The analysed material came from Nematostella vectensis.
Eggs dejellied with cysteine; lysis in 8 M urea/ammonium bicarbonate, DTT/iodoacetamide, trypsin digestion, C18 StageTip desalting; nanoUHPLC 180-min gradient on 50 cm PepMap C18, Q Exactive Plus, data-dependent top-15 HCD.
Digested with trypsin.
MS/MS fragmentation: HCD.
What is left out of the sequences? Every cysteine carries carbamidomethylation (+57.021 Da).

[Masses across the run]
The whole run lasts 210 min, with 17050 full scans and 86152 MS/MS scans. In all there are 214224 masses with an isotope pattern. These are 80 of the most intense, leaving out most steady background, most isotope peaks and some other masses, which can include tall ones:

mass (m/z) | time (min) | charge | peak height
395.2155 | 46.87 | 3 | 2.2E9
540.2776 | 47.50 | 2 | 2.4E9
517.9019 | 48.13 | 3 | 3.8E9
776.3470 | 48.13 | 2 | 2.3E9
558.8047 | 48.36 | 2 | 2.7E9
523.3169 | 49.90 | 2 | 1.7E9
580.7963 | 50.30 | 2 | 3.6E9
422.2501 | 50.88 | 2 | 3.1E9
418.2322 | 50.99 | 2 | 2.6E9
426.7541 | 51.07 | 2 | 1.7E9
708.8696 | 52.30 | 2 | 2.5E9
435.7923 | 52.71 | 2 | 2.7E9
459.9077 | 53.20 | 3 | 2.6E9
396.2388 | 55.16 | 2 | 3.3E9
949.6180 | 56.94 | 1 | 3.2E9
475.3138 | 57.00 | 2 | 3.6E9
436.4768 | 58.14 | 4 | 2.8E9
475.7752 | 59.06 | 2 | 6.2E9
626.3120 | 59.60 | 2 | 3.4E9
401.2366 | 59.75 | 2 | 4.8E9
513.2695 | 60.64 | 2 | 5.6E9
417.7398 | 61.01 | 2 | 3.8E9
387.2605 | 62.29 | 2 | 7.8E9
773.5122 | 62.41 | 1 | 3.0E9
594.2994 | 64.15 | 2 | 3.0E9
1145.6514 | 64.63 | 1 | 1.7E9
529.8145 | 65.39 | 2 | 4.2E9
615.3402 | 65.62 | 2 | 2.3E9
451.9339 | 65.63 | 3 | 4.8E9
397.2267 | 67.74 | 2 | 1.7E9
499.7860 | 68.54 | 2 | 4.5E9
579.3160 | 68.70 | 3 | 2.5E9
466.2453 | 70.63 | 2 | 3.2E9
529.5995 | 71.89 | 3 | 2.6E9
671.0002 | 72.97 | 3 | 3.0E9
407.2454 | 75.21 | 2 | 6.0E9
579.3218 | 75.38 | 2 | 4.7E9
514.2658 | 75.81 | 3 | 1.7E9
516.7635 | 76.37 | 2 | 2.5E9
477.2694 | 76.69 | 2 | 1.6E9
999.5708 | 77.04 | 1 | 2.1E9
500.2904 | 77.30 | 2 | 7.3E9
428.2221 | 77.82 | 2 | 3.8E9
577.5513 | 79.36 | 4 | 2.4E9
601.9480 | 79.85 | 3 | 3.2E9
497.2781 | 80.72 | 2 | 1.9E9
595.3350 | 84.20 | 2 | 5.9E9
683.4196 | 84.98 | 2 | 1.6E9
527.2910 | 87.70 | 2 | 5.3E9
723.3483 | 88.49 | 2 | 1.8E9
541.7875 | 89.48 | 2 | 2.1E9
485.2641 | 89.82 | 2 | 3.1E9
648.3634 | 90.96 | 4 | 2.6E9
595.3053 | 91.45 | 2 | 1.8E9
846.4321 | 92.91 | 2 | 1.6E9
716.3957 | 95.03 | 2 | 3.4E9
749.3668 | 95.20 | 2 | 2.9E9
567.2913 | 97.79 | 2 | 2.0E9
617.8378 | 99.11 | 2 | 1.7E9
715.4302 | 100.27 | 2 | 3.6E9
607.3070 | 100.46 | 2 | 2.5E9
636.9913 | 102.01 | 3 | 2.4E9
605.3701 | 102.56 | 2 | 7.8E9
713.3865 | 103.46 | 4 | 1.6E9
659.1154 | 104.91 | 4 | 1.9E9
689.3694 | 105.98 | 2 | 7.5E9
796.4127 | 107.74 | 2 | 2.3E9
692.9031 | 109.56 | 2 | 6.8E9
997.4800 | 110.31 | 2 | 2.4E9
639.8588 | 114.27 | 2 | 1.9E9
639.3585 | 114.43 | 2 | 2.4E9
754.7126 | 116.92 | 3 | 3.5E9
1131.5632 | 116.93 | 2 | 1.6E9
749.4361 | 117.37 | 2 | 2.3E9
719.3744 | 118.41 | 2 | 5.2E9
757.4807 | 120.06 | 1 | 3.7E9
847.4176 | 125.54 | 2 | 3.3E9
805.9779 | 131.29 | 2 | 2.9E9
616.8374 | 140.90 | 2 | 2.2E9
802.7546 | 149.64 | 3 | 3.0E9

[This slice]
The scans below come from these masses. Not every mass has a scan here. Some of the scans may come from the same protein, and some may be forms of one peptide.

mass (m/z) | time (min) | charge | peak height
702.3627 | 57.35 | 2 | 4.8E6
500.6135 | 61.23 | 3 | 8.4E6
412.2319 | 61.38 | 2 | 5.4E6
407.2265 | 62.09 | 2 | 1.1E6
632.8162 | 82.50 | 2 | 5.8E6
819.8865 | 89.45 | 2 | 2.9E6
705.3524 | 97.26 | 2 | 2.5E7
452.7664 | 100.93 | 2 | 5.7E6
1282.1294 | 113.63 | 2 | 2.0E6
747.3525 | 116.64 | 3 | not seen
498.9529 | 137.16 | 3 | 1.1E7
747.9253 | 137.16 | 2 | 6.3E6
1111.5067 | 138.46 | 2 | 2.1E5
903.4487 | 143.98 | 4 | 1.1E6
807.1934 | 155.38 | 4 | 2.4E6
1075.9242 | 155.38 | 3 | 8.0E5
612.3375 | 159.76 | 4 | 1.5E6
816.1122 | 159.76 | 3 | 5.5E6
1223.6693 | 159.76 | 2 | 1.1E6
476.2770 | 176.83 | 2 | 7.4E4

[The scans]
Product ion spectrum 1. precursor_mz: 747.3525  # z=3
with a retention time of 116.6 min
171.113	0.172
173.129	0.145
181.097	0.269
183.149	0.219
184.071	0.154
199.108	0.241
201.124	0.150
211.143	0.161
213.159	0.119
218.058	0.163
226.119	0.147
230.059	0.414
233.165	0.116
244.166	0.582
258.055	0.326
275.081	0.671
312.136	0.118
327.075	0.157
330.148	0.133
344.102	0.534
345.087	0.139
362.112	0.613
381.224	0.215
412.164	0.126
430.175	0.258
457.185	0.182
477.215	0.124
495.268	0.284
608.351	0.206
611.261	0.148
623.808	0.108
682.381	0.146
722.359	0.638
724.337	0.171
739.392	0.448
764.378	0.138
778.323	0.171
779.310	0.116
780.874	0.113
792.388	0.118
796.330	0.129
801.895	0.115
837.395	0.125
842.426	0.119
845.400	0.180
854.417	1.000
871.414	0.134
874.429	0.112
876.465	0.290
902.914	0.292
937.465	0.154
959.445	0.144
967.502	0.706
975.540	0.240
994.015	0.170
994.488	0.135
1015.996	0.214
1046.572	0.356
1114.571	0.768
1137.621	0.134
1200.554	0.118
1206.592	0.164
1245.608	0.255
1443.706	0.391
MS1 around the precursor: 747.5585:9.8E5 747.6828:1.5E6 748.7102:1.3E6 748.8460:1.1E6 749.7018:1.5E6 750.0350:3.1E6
Best hit: CNSLYGTPTMFIDMLNHPK via the M+1 peak
Match confidence: 99%
Also possible: -
Source protein: Medium-chain acyl-CoA ligase ACSF2, mitochondrial (NEMVEDRAFT_v1g237955, A7RFX5)
Labelled peaks: 171.113 [internal-TP-28], 173.129 [internal-SL-28], 181.097 [internal-TP-18], 199.108 [internal-TP], 201.124 [internal-SL], 244.166 [y2], 258.055 [b2-17], 275.081 [b2], 312.136 [internal-PTM-18], 330.148 [internal-PTM], 344.102 [b3-18], 345.087 [b3-17], 362.112 [b3], 381.224 [y3], 457.185 [b4-18], 477.215 [internal-PTMF], 495.268 [y4], 608.351 [y5], 722.359 [y12^2+], 739.392 [y6], 778.323 [b7-18], 792.388 [y14-18^2+], 796.330 [b7], 837.395 [y7-17], 854.417 [y7], 967.502 [y8], 1114.571 [y9], 1245.608 [y10], 1443.706 [y12]

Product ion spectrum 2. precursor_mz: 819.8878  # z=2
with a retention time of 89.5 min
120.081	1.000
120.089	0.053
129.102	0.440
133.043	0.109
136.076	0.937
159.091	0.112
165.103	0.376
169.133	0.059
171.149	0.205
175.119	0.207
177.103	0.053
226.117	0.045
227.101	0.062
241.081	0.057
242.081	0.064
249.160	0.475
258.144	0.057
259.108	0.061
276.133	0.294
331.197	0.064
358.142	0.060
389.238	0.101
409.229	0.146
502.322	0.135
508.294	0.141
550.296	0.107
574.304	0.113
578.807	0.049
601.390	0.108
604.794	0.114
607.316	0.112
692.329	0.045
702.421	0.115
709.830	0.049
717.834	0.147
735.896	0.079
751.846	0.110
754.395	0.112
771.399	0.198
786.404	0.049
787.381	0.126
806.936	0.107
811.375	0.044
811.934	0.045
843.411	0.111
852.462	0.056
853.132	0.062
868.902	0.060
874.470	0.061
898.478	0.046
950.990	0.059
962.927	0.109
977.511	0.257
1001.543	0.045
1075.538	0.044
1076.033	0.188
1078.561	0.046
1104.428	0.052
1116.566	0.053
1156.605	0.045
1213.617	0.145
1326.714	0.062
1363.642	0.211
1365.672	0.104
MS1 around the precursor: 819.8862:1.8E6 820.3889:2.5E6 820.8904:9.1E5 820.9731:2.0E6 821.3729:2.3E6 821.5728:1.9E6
Best hit: FQSCDDDAVVLLEK
Match confidence: 99%
Also possible: -
Source protein: m7GpppX diphosphatase (NEMVEDRAFT_v1g243106, A7S614)
Labelled peaks: 120.081 [imm F], 129.102 [y1-18], 133.043 [imm C(cam)], 258.144 [y2-18], 259.108 [b2-17], 276.133 [b2], 389.238 [y3], 502.322 [y4], 601.390 [y5], 811.375 [prec-17^2+], 1001.543 [y9], 1116.566 [y10]

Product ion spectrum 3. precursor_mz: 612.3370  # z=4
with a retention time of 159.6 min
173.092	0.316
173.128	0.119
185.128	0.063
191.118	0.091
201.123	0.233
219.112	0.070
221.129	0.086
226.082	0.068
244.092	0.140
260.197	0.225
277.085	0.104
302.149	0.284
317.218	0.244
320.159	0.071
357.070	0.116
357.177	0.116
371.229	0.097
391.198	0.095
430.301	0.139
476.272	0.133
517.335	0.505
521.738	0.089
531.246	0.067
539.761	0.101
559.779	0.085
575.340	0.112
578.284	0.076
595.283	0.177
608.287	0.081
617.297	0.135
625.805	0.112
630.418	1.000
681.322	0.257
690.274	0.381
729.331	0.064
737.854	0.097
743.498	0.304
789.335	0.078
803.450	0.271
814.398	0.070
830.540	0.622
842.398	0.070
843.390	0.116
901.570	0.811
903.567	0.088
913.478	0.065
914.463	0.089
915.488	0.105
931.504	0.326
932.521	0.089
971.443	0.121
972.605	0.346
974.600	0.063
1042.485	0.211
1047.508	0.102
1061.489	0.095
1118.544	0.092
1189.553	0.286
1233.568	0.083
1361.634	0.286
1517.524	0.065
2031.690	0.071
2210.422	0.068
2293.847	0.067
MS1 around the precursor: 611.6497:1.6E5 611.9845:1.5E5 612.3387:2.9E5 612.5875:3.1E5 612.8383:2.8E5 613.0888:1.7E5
Best hit: ATFAELREEADQLAASLLSLGIK
Match confidence: 99%
Also possible: -
Source protein: Medium-chain acyl-CoA ligase ACSF2, mitochondrial (NEMVEDRAFT_v1g237955, A7RFX5)
Labelled peaks: 173.092 [b2], 173.128 [internal-SL-28], 185.128 [internal-LA], 191.118 [internal-FA-28], 201.123 [internal-SL], 219.112 [internal-FA], 244.092 [internal-DQ], 260.197 [y2], 302.149 [b3-18], 317.218 [y3], 320.159 [b3], 357.177 [internal-DQL], 371.229 [internal-LSLG], 391.198 [b4], 430.301 [y4], 517.335 [y5], 559.779 [b10^2+], 608.287 [b11-18^2+], 617.297 [b11^2+], 630.418 [y6], 681.322 [b12^2+], 737.854 [b13^2+], 743.498 [y7], 830.540 [y8], 901.570 [y9], 972.605 [y10], 1047.508 [b9], 1118.544 [b10], 1233.568 [b11], 1361.634 [b12]

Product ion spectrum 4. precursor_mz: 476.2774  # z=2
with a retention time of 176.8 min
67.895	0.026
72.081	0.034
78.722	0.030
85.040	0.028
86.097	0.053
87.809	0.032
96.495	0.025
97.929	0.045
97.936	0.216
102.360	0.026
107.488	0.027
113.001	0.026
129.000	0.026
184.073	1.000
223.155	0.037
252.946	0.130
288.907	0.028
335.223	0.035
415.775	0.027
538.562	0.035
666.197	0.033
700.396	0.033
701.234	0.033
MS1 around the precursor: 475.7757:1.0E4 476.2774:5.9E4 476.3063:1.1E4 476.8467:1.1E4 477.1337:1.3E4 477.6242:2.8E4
Best hit: unknown

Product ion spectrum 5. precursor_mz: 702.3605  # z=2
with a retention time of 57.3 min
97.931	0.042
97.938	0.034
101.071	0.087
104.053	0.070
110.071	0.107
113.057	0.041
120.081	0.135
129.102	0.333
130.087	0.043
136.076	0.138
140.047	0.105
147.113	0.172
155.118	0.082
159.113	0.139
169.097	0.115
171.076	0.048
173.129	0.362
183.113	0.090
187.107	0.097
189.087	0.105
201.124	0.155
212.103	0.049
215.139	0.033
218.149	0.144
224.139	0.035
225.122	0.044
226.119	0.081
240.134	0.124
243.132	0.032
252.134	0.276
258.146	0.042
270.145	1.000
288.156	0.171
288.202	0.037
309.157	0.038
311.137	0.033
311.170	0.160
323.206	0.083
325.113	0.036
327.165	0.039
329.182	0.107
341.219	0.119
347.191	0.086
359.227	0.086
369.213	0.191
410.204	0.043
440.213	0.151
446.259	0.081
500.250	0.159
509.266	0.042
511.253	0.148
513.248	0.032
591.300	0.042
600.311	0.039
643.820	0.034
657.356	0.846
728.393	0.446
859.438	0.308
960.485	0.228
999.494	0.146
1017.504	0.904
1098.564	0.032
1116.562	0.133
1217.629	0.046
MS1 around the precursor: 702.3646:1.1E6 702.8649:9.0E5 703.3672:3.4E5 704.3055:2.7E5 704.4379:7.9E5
Best hit: VSTVGTMAPNVEAK
Match confidence: 99%
Also possible: -
Source protein: Medium-chain acyl-CoA ligase ACSF2, mitochondrial (NEMVEDRAFT_v1g237955, A7RFX5)
Labelled peaks: 104.053 [imm M], 129.102 [y1-18], 130.087 [y1-17], 147.113 [y1], 159.113 [a2], 169.097 [b2-18], 171.076 [internal-ST-18], 187.107 [b2], 189.087 [internal-ST], 201.124 [y2-17], 212.103 [internal-PN], 218.149 [y2], 240.134 [internal-TVG-18], 258.146 [internal-TVG], 270.145 [b3-18], 288.156 [b3], 311.170 [internal-PNV], 329.182 [y3-18], 347.191 [y3], 369.213 [b4-18], 440.213 [internal-PNVE], 446.259 [y4], 500.250 [y10-18^2+], 511.253 [internal-PNVEA], 600.311 [y12-18^2+], 643.820 [y13-18^2+], 657.356 [y6], 728.393 [y7], 859.438 [y8], 960.485 [y9], 999.494 [y10-18], 1017.504 [y10], 1098.564 [y11-18], 1116.562 [y11], 1217.629 [y12]

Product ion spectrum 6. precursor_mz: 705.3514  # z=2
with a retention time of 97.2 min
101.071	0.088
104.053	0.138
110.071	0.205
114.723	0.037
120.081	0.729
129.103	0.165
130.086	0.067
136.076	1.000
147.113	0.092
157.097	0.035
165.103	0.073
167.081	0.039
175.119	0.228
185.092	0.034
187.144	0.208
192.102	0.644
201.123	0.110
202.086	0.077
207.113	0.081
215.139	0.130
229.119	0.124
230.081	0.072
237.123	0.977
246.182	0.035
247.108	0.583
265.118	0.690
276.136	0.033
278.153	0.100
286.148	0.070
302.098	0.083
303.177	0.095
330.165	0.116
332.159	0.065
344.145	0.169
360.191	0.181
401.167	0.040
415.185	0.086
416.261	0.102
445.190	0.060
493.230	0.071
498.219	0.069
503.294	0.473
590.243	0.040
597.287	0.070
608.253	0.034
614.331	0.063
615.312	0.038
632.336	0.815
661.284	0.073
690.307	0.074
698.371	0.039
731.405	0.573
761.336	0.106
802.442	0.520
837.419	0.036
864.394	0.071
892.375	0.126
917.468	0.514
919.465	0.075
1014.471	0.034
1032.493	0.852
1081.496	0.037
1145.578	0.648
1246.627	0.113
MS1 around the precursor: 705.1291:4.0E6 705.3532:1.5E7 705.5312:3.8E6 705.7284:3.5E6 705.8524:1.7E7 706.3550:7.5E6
Best hit: YTLDDAVESLQR
Match confidence: 99%
Also possible: -
Source protein: Isocitrate dehydrogenase [NAD] subunit, mitochondrial (NEMVEDRAFT_v1g173016, A7SPW9)
Labelled peaks: 101.071 [imm Q], 136.076 [imm Y], 175.119 [y1], 187.144 [internal-TL-28], 201.123 [internal-SL], 215.139 [internal-TL], 229.119 [internal-LD], 237.123 [a2], 247.108 [b2-18], 265.118 [b2], 286.148 [y2-17], 302.098 [internal-DDA], 303.177 [y2], 330.165 [internal-TLD], 344.145 [internal-LDD], 360.191 [b3-18], 401.167 [internal-DDAV], 415.185 [internal-LDDA], 416.261 [y3], 445.190 [internal-TLDD], 493.230 [b4], 503.294 [y4], 590.243 [b5-18], 608.253 [b5], 614.331 [y5-18], 615.312 [y5-17], 632.336 [y5], 661.284 [b6-18], 731.405 [y6], 802.442 [y7], 917.468 [y8], 1032.493 [y9], 1145.578 [y10], 1246.627 [y11]

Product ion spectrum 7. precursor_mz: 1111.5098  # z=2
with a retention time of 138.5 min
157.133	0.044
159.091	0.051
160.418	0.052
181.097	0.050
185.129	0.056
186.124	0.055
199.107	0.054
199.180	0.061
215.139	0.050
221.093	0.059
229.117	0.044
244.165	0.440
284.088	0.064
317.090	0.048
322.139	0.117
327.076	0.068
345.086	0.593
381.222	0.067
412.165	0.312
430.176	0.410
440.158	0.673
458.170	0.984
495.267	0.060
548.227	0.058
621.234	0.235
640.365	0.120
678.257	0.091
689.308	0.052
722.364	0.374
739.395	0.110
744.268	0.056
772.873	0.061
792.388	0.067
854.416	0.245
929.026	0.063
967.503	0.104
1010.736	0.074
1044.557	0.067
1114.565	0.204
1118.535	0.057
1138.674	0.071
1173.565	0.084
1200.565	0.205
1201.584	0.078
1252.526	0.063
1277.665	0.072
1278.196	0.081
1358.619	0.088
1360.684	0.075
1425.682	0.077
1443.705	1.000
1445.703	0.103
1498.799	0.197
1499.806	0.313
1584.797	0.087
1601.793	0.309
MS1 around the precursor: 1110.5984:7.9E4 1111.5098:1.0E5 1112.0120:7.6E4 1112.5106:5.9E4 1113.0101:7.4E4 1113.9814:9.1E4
Best hit: CN[-17.0265]SLYGTPTMFIDMLNHPK
Match confidence: 75%
Also possible: -
Source protein: Medium-chain acyl-CoA ligase ACSF2, mitochondrial (NEMVEDRAFT_v1g237955, A7RFX5), if the peptide is right
Labelled peaks: 181.097 [internal-TP-18], 199.107 [internal-TP], 221.093 [internal-YG], 229.117 [internal-ID], 244.165 [y2], 317.090 [a3], 322.139 [internal-YGT], 327.076 [b3-18], 345.086 [b3], 381.222 [y3], 430.176 [a4], 440.158 [b4-18], 458.170 [b4], 495.267 [y4], 621.234 [b5], 678.257 [b6], 722.364 [y12^2+], 739.395 [y6], 772.873 [y13^2+], 792.388 [y14-18^2+], 854.416 [y7], 967.503 [y8], 1114.565 [y9], 1425.682 [y12-18], 1443.705 [y12], 1601.793 [y14]

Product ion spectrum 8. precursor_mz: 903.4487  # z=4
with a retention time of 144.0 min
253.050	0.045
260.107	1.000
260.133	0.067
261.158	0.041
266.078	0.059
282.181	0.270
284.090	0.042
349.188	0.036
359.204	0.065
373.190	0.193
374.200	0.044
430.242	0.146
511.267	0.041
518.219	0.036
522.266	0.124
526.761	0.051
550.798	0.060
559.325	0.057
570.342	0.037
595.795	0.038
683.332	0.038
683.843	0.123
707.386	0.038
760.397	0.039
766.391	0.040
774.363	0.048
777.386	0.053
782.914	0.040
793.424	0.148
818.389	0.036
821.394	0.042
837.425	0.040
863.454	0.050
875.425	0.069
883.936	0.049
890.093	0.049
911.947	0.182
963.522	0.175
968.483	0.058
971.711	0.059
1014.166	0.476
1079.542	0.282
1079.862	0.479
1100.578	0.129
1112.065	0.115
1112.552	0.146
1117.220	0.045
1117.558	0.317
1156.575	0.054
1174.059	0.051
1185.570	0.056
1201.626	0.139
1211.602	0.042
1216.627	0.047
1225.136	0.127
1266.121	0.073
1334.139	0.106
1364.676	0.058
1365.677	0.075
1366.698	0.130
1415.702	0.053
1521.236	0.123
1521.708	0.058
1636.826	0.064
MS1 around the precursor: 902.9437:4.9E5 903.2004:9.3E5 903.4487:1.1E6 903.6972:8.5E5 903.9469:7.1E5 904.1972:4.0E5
Best hit: VCIPVPLYHCFGMVLGSFACVTHGITAVYPSR via the M+2 peak
Match confidence: 90%
Also possible: -
Source protein: Medium-chain acyl-CoA ligase ACSF2, mitochondrial (NEMVEDRAFT_v1g237955, A7RFX5)
Labelled peaks: 260.107 [b2], 359.204 [y3], 373.190 [b3], 511.267 [y14^3+], 522.266 [y4], 550.798 [y10^2+], 707.386 [internal-PVPLYH], 766.391 [y14^2+], 793.424 [y7], 911.947 [y17^2+], 963.522 [y9], 968.483 [y18^2+], 1014.166 [y27^3+], 1079.542 [y29^3+], 1100.578 [y10], 1112.065 [y21^2+], 1117.220 [y30^3+], 1117.558 [y30^3+ M+1], 1185.570 [y22^2+], 1201.626 [y11], 1334.139 [y24^2+]

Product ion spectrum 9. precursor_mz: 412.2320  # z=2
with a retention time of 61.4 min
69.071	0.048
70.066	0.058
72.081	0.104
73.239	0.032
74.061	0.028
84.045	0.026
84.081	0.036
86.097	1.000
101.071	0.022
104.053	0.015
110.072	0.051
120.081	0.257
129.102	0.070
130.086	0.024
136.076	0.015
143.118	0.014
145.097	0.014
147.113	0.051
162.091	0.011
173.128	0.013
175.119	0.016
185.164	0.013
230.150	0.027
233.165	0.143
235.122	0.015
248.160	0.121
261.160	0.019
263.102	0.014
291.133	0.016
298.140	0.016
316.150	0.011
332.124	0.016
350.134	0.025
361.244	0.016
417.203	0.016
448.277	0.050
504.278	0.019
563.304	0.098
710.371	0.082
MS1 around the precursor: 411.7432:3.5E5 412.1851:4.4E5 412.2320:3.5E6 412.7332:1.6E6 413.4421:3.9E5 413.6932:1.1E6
Best hit: IFDSITK
Match confidence: 99%
Also possible: -
Source protein: Selenoprotein W (NEMVEDRAFT_v1g245929, A7SKT9)
Labelled peaks: 74.061 [imm T], 84.081 [imm K-17], 86.097 [imm L/I], 120.081 [imm F], 129.102 [y1-18], 130.086 [y1-17], 147.113 [y1], 230.150 [y2-18], 233.165 [a2], 248.160 [y2], 261.160 [b2], 263.102 [internal-FD], 298.140 [internal-DSI-18], 316.150 [internal-DSI], 332.124 [internal-FDS-18], 350.134 [internal-FDS], 361.244 [y3], 448.277 [y4], 563.304 [y5], 710.371 [y6]

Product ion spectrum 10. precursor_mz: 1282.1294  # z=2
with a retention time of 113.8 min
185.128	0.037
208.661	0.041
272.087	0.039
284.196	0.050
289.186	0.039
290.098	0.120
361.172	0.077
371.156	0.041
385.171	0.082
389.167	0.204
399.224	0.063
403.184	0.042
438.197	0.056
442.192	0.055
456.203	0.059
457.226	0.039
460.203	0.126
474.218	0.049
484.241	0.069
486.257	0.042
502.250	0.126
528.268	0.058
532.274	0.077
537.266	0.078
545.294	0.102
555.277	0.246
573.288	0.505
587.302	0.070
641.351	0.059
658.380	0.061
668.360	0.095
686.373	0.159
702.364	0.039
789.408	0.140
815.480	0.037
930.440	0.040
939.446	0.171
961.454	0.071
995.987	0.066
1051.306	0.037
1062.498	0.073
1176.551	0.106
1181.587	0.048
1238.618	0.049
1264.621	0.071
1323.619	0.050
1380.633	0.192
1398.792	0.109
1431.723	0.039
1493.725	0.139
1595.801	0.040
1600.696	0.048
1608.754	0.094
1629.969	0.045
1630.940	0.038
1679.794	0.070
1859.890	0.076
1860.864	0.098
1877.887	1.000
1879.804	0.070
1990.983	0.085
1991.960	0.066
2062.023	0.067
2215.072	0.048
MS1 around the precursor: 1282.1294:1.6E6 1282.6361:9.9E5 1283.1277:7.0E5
Best hit: SSDVIALPTADLGFNTGDSAVNEAAK
Match confidence: 99%
Also possible: -
Source protein: RNA transcription, translation and transport factor protein (NEMVEDRAFT_v1g99348, A7RZT2)
Labelled peaks: 185.128 [internal-IA], 272.087 [b3-18], 284.196 [internal-VIA], 289.186 [y3], 290.098 [b3], 361.172 [a4], 371.156 [b4-18], 385.171 [internal-PTAD], 389.167 [b4], 399.224 [internal-DVIA], 484.241 [b5-18], 502.250 [b5], 532.274 [y5], 545.294 [a6], 555.277 [b6-18], 573.288 [b6], 658.380 [a7], 668.360 [b7-18], 686.373 [b7], 789.408 [y8], 930.440 [y19-18^2+], 939.446 [y19^2+], 961.454 [y10], 995.987 [y20^2+], 1062.498 [y11], 1176.551 [y12], 1238.618 [y25^2+], 1323.619 [y13], 1380.633 [y14], 1493.725 [y15], 1608.754 [y16], 1679.794 [y17], 1859.890 [y19-18], 1860.864 [y19-17], 1877.887 [y19], 1990.983 [y20], 2062.023 [y21]

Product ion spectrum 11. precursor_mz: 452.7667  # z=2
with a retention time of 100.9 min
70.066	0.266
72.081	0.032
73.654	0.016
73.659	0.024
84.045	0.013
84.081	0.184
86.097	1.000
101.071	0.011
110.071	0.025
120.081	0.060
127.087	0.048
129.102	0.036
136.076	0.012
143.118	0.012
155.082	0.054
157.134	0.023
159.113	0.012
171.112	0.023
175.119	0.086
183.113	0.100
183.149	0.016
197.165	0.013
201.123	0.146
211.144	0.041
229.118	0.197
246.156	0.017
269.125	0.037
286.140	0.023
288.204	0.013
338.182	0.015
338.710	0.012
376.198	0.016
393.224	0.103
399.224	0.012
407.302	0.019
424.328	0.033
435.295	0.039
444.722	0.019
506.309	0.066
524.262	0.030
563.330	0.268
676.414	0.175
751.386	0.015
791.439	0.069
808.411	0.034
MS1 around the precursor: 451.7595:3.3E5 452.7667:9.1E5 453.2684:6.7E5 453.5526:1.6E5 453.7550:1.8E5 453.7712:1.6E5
Best hit: ILDFGLAR
Match confidence: 50%
Also possible: IVADFLAR 5%
Labelled peaks, assuming the first: 86.097 [imm L/I], 120.081 [imm F], 143.118 [internal-GL-28], 171.112 [internal-GL], 175.119 [y1], 201.123 [internal-LD-28], 229.118 [internal-LD], 246.156 [y2], 563.330 [y5], 791.439 [y7]

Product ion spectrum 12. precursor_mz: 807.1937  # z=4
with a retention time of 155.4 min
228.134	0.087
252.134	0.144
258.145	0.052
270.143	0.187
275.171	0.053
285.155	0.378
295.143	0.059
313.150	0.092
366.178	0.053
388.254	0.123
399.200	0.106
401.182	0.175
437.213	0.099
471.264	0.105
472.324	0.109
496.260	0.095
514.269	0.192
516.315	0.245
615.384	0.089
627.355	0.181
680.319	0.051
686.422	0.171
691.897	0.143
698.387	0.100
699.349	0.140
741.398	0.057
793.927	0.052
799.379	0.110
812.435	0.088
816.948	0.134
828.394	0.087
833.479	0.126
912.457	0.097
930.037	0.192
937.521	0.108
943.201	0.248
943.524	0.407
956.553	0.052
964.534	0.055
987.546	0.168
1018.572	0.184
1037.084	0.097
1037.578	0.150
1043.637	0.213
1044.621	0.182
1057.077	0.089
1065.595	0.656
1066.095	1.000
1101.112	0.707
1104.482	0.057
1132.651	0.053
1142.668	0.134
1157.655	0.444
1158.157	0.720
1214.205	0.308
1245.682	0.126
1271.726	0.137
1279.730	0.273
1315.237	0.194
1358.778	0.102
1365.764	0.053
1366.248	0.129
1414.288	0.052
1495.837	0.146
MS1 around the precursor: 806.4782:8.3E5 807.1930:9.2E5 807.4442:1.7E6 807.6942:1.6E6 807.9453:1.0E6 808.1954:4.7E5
Best hit: NVANPTAMLLAGVDLLHHLNLGQFAVQIQK
Match confidence: 99%
Also possible: -
Source protein: Isocitrate dehydrogenase [NAD] subunit, mitochondrial (NEMVEDRAFT_v1g173016, A7SPW9)
Labelled peaks: 228.134 [internal-LN], 252.134 [internal-PTA-18], 258.145 [y2-17], 270.143 [internal-PTA], 275.171 [y2], 285.155 [b3], 295.143 [internal-NPT-18], 313.150 [internal-NPT], 388.254 [y3], 399.200 [b4], 401.182 [internal-PTAM], 514.269 [internal-PTAML], 516.315 [y4], 615.384 [y5], 627.355 [internal-PTAMLL], 686.422 [y6], 799.379 [b8], 816.948 [y14^2+], 833.479 [y7], 912.457 [b9], 930.037 [y16^2+], 943.201 [y26^3+], 987.546 [y17^2+], 1018.572 [y9], 1037.084 [y18^2+], 1037.578 [y18^2+ M+1], 1057.077 [y19-17^2+], 1065.595 [y19^2+], 1066.095 [y19^2+ M+1], 1101.112 [y20^2+], 1157.655 [y21^2+], 1158.157 [y21^2+ M+1], 1214.205 [y22^2+], 1245.682 [y11], 1279.730 [y23^2+], 1315.237 [y24^2+], 1358.778 [y12], 1365.764 [y25^2+], 1414.288 [y26^2+], 1495.837 [y13]

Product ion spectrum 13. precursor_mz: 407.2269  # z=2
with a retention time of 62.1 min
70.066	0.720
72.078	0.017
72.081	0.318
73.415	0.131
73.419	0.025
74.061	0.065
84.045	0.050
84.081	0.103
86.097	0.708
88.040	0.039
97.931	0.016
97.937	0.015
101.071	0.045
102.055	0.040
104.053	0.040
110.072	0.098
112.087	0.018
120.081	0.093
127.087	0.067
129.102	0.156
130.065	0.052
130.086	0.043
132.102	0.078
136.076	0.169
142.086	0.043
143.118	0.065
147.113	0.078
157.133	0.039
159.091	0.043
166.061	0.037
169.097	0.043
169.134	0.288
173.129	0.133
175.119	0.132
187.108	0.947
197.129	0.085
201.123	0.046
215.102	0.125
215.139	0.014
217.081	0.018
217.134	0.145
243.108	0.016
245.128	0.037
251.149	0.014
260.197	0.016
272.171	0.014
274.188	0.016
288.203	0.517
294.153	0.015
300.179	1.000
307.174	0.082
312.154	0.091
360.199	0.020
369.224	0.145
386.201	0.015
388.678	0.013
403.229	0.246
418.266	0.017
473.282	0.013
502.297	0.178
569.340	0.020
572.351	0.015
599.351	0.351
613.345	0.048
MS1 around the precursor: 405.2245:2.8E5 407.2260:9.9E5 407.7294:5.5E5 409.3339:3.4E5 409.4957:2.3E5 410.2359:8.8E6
Best hit: DVPVDLR
Match confidence: 98%
Also possible: -
Source protein: Medium-chain acyl-CoA ligase ACSF2, mitochondrial (NEMVEDRAFT_v1g237955, A7RFX5)
Labelled peaks: 70.066 [imm P], 72.081 [imm V], 86.097 [imm L/I], 88.040 [a1], 112.087 [imm R-17], 169.134 [internal-VP-28], 175.119 [y1], 187.108 [a2], 197.129 [internal-VP], 215.102 [b2], 288.203 [y2], 300.179 [y5^2+], 312.154 [b3], 386.201 [y3-17], 403.229 [y3], 502.297 [y4], 599.351 [y5]

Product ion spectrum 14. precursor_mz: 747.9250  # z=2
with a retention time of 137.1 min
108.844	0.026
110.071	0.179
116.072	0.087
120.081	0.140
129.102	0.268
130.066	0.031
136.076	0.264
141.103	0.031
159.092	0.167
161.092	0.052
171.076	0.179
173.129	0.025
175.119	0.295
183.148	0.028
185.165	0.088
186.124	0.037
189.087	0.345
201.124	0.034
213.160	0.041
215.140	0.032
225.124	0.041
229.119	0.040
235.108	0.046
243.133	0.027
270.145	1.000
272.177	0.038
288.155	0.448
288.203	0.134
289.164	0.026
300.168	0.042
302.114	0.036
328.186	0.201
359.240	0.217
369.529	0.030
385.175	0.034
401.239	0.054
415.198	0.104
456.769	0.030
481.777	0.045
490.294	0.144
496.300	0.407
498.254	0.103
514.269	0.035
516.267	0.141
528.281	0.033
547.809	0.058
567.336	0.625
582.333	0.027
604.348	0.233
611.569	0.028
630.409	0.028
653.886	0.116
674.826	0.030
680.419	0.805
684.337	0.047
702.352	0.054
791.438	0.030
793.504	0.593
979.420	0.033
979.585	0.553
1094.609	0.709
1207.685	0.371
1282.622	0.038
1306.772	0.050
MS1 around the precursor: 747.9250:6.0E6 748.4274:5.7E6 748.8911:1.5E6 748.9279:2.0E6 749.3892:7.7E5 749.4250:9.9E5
Best hit: STVLDWLLAHAIR
Match confidence: 99%
Also possible: -
Source protein: RNA transcription, translation and transport factor protein (NEMVEDRAFT_v1g99348, A7RZT2)
Labelled peaks: 110.071 [imm H], 159.092 [imm W], 161.092 [a2], 171.076 [b2-18], 173.129 [internal-TV-28], 175.119 [y1], 185.165 [internal-VL-28], 189.087 [b2], 201.124 [internal-TV], 213.160 [internal-VL], 229.119 [internal-LD], 270.145 [b3-18], 272.177 [internal-WL-28], 288.155 [b3], 288.203 [y2], 300.168 [internal-WL], 302.114 [internal-DW], 328.186 [internal-VLD], 359.240 [y3], 401.239 [b4], 415.198 [internal-LDW], 481.777 [y8-17^2+], 490.294 [y8^2+], 496.300 [y4], 498.254 [b5-18], 514.269 [internal-VLDW], 516.267 [b5], 528.281 [internal-LDWL], 547.809 [y9^2+], 567.336 [y5], 604.348 [y10^2+], 653.886 [y11^2+], 680.419 [y6], 684.337 [b6-18], 702.352 [b6], 793.504 [y7], 979.585 [y8], 1094.609 [y9], 1207.685 [y10], 1306.772 [y11]

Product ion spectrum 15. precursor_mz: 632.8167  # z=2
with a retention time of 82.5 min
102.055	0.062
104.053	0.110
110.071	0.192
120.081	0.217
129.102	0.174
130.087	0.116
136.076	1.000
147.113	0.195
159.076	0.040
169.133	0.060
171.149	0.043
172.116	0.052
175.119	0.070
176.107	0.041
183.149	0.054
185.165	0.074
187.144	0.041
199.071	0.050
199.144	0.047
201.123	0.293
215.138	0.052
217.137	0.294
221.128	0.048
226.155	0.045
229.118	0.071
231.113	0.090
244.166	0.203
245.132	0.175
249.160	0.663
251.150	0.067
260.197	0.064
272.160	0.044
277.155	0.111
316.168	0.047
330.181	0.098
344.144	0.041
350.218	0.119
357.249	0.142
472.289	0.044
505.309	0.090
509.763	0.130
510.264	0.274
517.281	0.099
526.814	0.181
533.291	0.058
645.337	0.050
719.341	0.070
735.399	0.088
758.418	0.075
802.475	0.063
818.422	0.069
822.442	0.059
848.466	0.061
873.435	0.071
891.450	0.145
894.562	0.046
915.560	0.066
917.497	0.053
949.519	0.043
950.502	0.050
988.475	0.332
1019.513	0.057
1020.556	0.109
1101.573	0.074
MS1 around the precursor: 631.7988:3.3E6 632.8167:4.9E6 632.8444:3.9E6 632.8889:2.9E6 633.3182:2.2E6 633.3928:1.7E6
Best hit: YLDDLQCPLK
Match confidence: 99%
Also possible: -
Source protein: RNA transcription, translation and transport factor protein (NEMVEDRAFT_v1g99348, A7RZT2)
Labelled peaks: 129.102 [y1-18], 130.087 [y1-17], 136.076 [imm Y], 147.113 [y1], 249.160 [a2], 260.197 [y2], 277.155 [b2], 344.144 [internal-LDD], 357.249 [y3], 517.281 [y4], 645.337 [y5], 758.418 [y6], 988.475 [y8], 1101.573 [y9]

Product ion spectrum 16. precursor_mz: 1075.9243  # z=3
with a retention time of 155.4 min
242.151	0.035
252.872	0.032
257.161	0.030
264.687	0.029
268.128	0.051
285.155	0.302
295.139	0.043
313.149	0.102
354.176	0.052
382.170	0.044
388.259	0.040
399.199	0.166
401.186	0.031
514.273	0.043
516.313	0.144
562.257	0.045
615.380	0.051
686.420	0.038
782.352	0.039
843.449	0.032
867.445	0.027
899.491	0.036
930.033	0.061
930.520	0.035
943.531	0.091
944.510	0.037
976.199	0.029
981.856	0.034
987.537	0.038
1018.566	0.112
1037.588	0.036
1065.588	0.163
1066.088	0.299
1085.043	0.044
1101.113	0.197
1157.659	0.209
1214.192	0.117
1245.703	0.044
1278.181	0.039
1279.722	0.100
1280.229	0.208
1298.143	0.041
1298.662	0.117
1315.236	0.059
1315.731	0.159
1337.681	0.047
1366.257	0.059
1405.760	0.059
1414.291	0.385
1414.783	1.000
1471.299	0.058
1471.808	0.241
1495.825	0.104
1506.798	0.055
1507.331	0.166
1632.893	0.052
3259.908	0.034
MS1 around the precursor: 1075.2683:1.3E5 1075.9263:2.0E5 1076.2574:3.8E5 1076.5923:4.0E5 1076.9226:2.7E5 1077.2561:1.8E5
Same neutral mass as scan 12, in a different charge state and at about the same time. Recurring here: that scan's y17^2+, y19^2+, y20^2+, y21^2+, y22^2+, y23^2+, y24^2+ and y26^2+.
Best hit: NVANPTAMLLAGVDLLHHLNLGQFAVQIQK
Match confidence: 99%
Also possible: -
Source protein: Isocitrate dehydrogenase [NAD] subunit, mitochondrial (NEMVEDRAFT_v1g173016, A7SPW9)
Labelled peaks: 242.151 [internal-QI], 257.161 [a3], 268.128 [b3-17], 285.155 [b3], 295.139 [internal-NPT-18], 313.149 [internal-NPT], 382.170 [b4-17], 388.259 [y3], 399.199 [b4], 401.186 [internal-PTAM], 516.313 [y4], 615.380 [y5], 686.420 [y6], 782.352 [b8-17], 930.033 [y16^2+], 944.510 [y8-17], 987.537 [y17^2+], 1018.566 [y9], 1065.588 [y19^2+], 1066.088 [y19^2+ M+1], 1101.113 [y20^2+], 1157.659 [y21^2+], 1214.192 [y22^2+], 1245.703 [y11], 1279.722 [y23^2+], 1280.229 [y23^2+ M+1], 1315.236 [y24^2+], 1315.731 [y24^2+ M+1], 1405.760 [y26-17^2+], 1414.291 [y26^2+], 1414.783 [y26^2+ M+1], 1471.299 [y27^2+], 1495.825 [y13], 1506.798 [y28^2+], 1632.893 [y14]

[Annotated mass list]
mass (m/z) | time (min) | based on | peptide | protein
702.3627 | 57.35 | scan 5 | VSTVGTMAPNVEAK | Medium-chain acyl-CoA ligase ACSF2, mitochondrial (A7RFX5)
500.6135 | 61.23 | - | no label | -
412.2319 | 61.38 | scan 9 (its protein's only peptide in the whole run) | IFDSITK | Selenoprotein W (A7SKT9) (rests on one peptide)
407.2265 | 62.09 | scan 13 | DVPVDLR | Medium-chain acyl-CoA ligase ACSF2, mitochondrial (A7RFX5)
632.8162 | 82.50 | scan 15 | YLDDLQCPLK | RNA transcription, translation and transport factor protein (A7RZT2)
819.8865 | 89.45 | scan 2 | FQSCDDDAVVLLEK | m7GpppX diphosphatase (A7S614)
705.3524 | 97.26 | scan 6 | YTLDDAVESLQR | Isocitrate dehydrogenase [NAD] subunit, mitochondrial (A7SPW9)
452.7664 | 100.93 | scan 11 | ILDFGLAR (only a guess) | -
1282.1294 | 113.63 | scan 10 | SSDVIALPTADLGFNTGDSAVNEAAK | RNA transcription, translation and transport factor protein (A7RZT2)
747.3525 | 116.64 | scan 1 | CNSLYGTPTMFIDMLNHPK via the M+1 peak | Medium-chain acyl-CoA ligase ACSF2, mitochondrial (A7RFX5)
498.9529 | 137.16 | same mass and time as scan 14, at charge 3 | STVLDWLLAHAIR | RNA transcription, translation and transport factor protein (A7RZT2)
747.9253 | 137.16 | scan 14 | STVLDWLLAHAIR | RNA transcription, translation and transport factor protein (A7RZT2)
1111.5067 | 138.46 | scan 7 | CN[-17.0265]SLYGTPTMFIDMLNHPK (uncertain) | Medium-chain acyl-CoA ligase ACSF2, mitochondrial (A7RFX5), if the peptide is right
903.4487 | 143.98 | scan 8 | VCIPVPLYHCFGMVLGSFACVTHGITAVYPSR via the M+2 peak | Medium-chain acyl-CoA ligase ACSF2, mitochondrial (A7RFX5)
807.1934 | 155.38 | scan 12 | NVANPTAMLLAGVDLLHHLNLGQFAVQIQK | Isocitrate dehydrogenase [NAD] subunit, mitochondrial (A7SPW9)
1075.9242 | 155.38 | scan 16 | NVANPTAMLLAGVDLLHHLNLGQFAVQIQK | Isocitrate dehydrogenase [NAD] subunit, mitochondrial (A7SPW9)
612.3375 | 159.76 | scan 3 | ATFAELREEADQLAASLLSLGIK | Medium-chain acyl-CoA ligase ACSF2, mitochondrial (A7RFX5)
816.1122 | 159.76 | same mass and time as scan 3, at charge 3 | ATFAELREEADQLAASLLSLGIK | Medium-chain acyl-CoA ligase ACSF2, mitochondrial (A7RFX5)
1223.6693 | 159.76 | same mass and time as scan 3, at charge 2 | ATFAELREEADQLAASLLSLGIK | Medium-chain acyl-CoA ligase ACSF2, mitochondrial (A7RFX5)
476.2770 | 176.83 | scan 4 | no label | -

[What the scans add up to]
- Scans 1, 3, 5, 8 and 13: 5 peptides of Medium-chain acyl-CoA ligase ACSF2, mitochondrial (NEMVEDRAFT_v1g237955, A7RFX5). These scans cover residues 98-120, 300-331, 347-365 and 420-440 of its 704 residues. Scan 7 may belong here too.
- Scans 6, 12 and 16: 2 peptides of Isocitrate dehydrogenase [NAD] subunit, mitochondrial (NEMVEDRAFT_v1g173016, A7SPW9). These scans cover residues 111-122 and 335-364 of its 402 residues.
- Scans 10, 14 and 15: 3 peptides of RNA transcription, translation and transport factor protein (NEMVEDRAFT_v1g99348, A7RZT2). These scans cover residues 63-72, 77-89 and 169-194 of its 236 residues.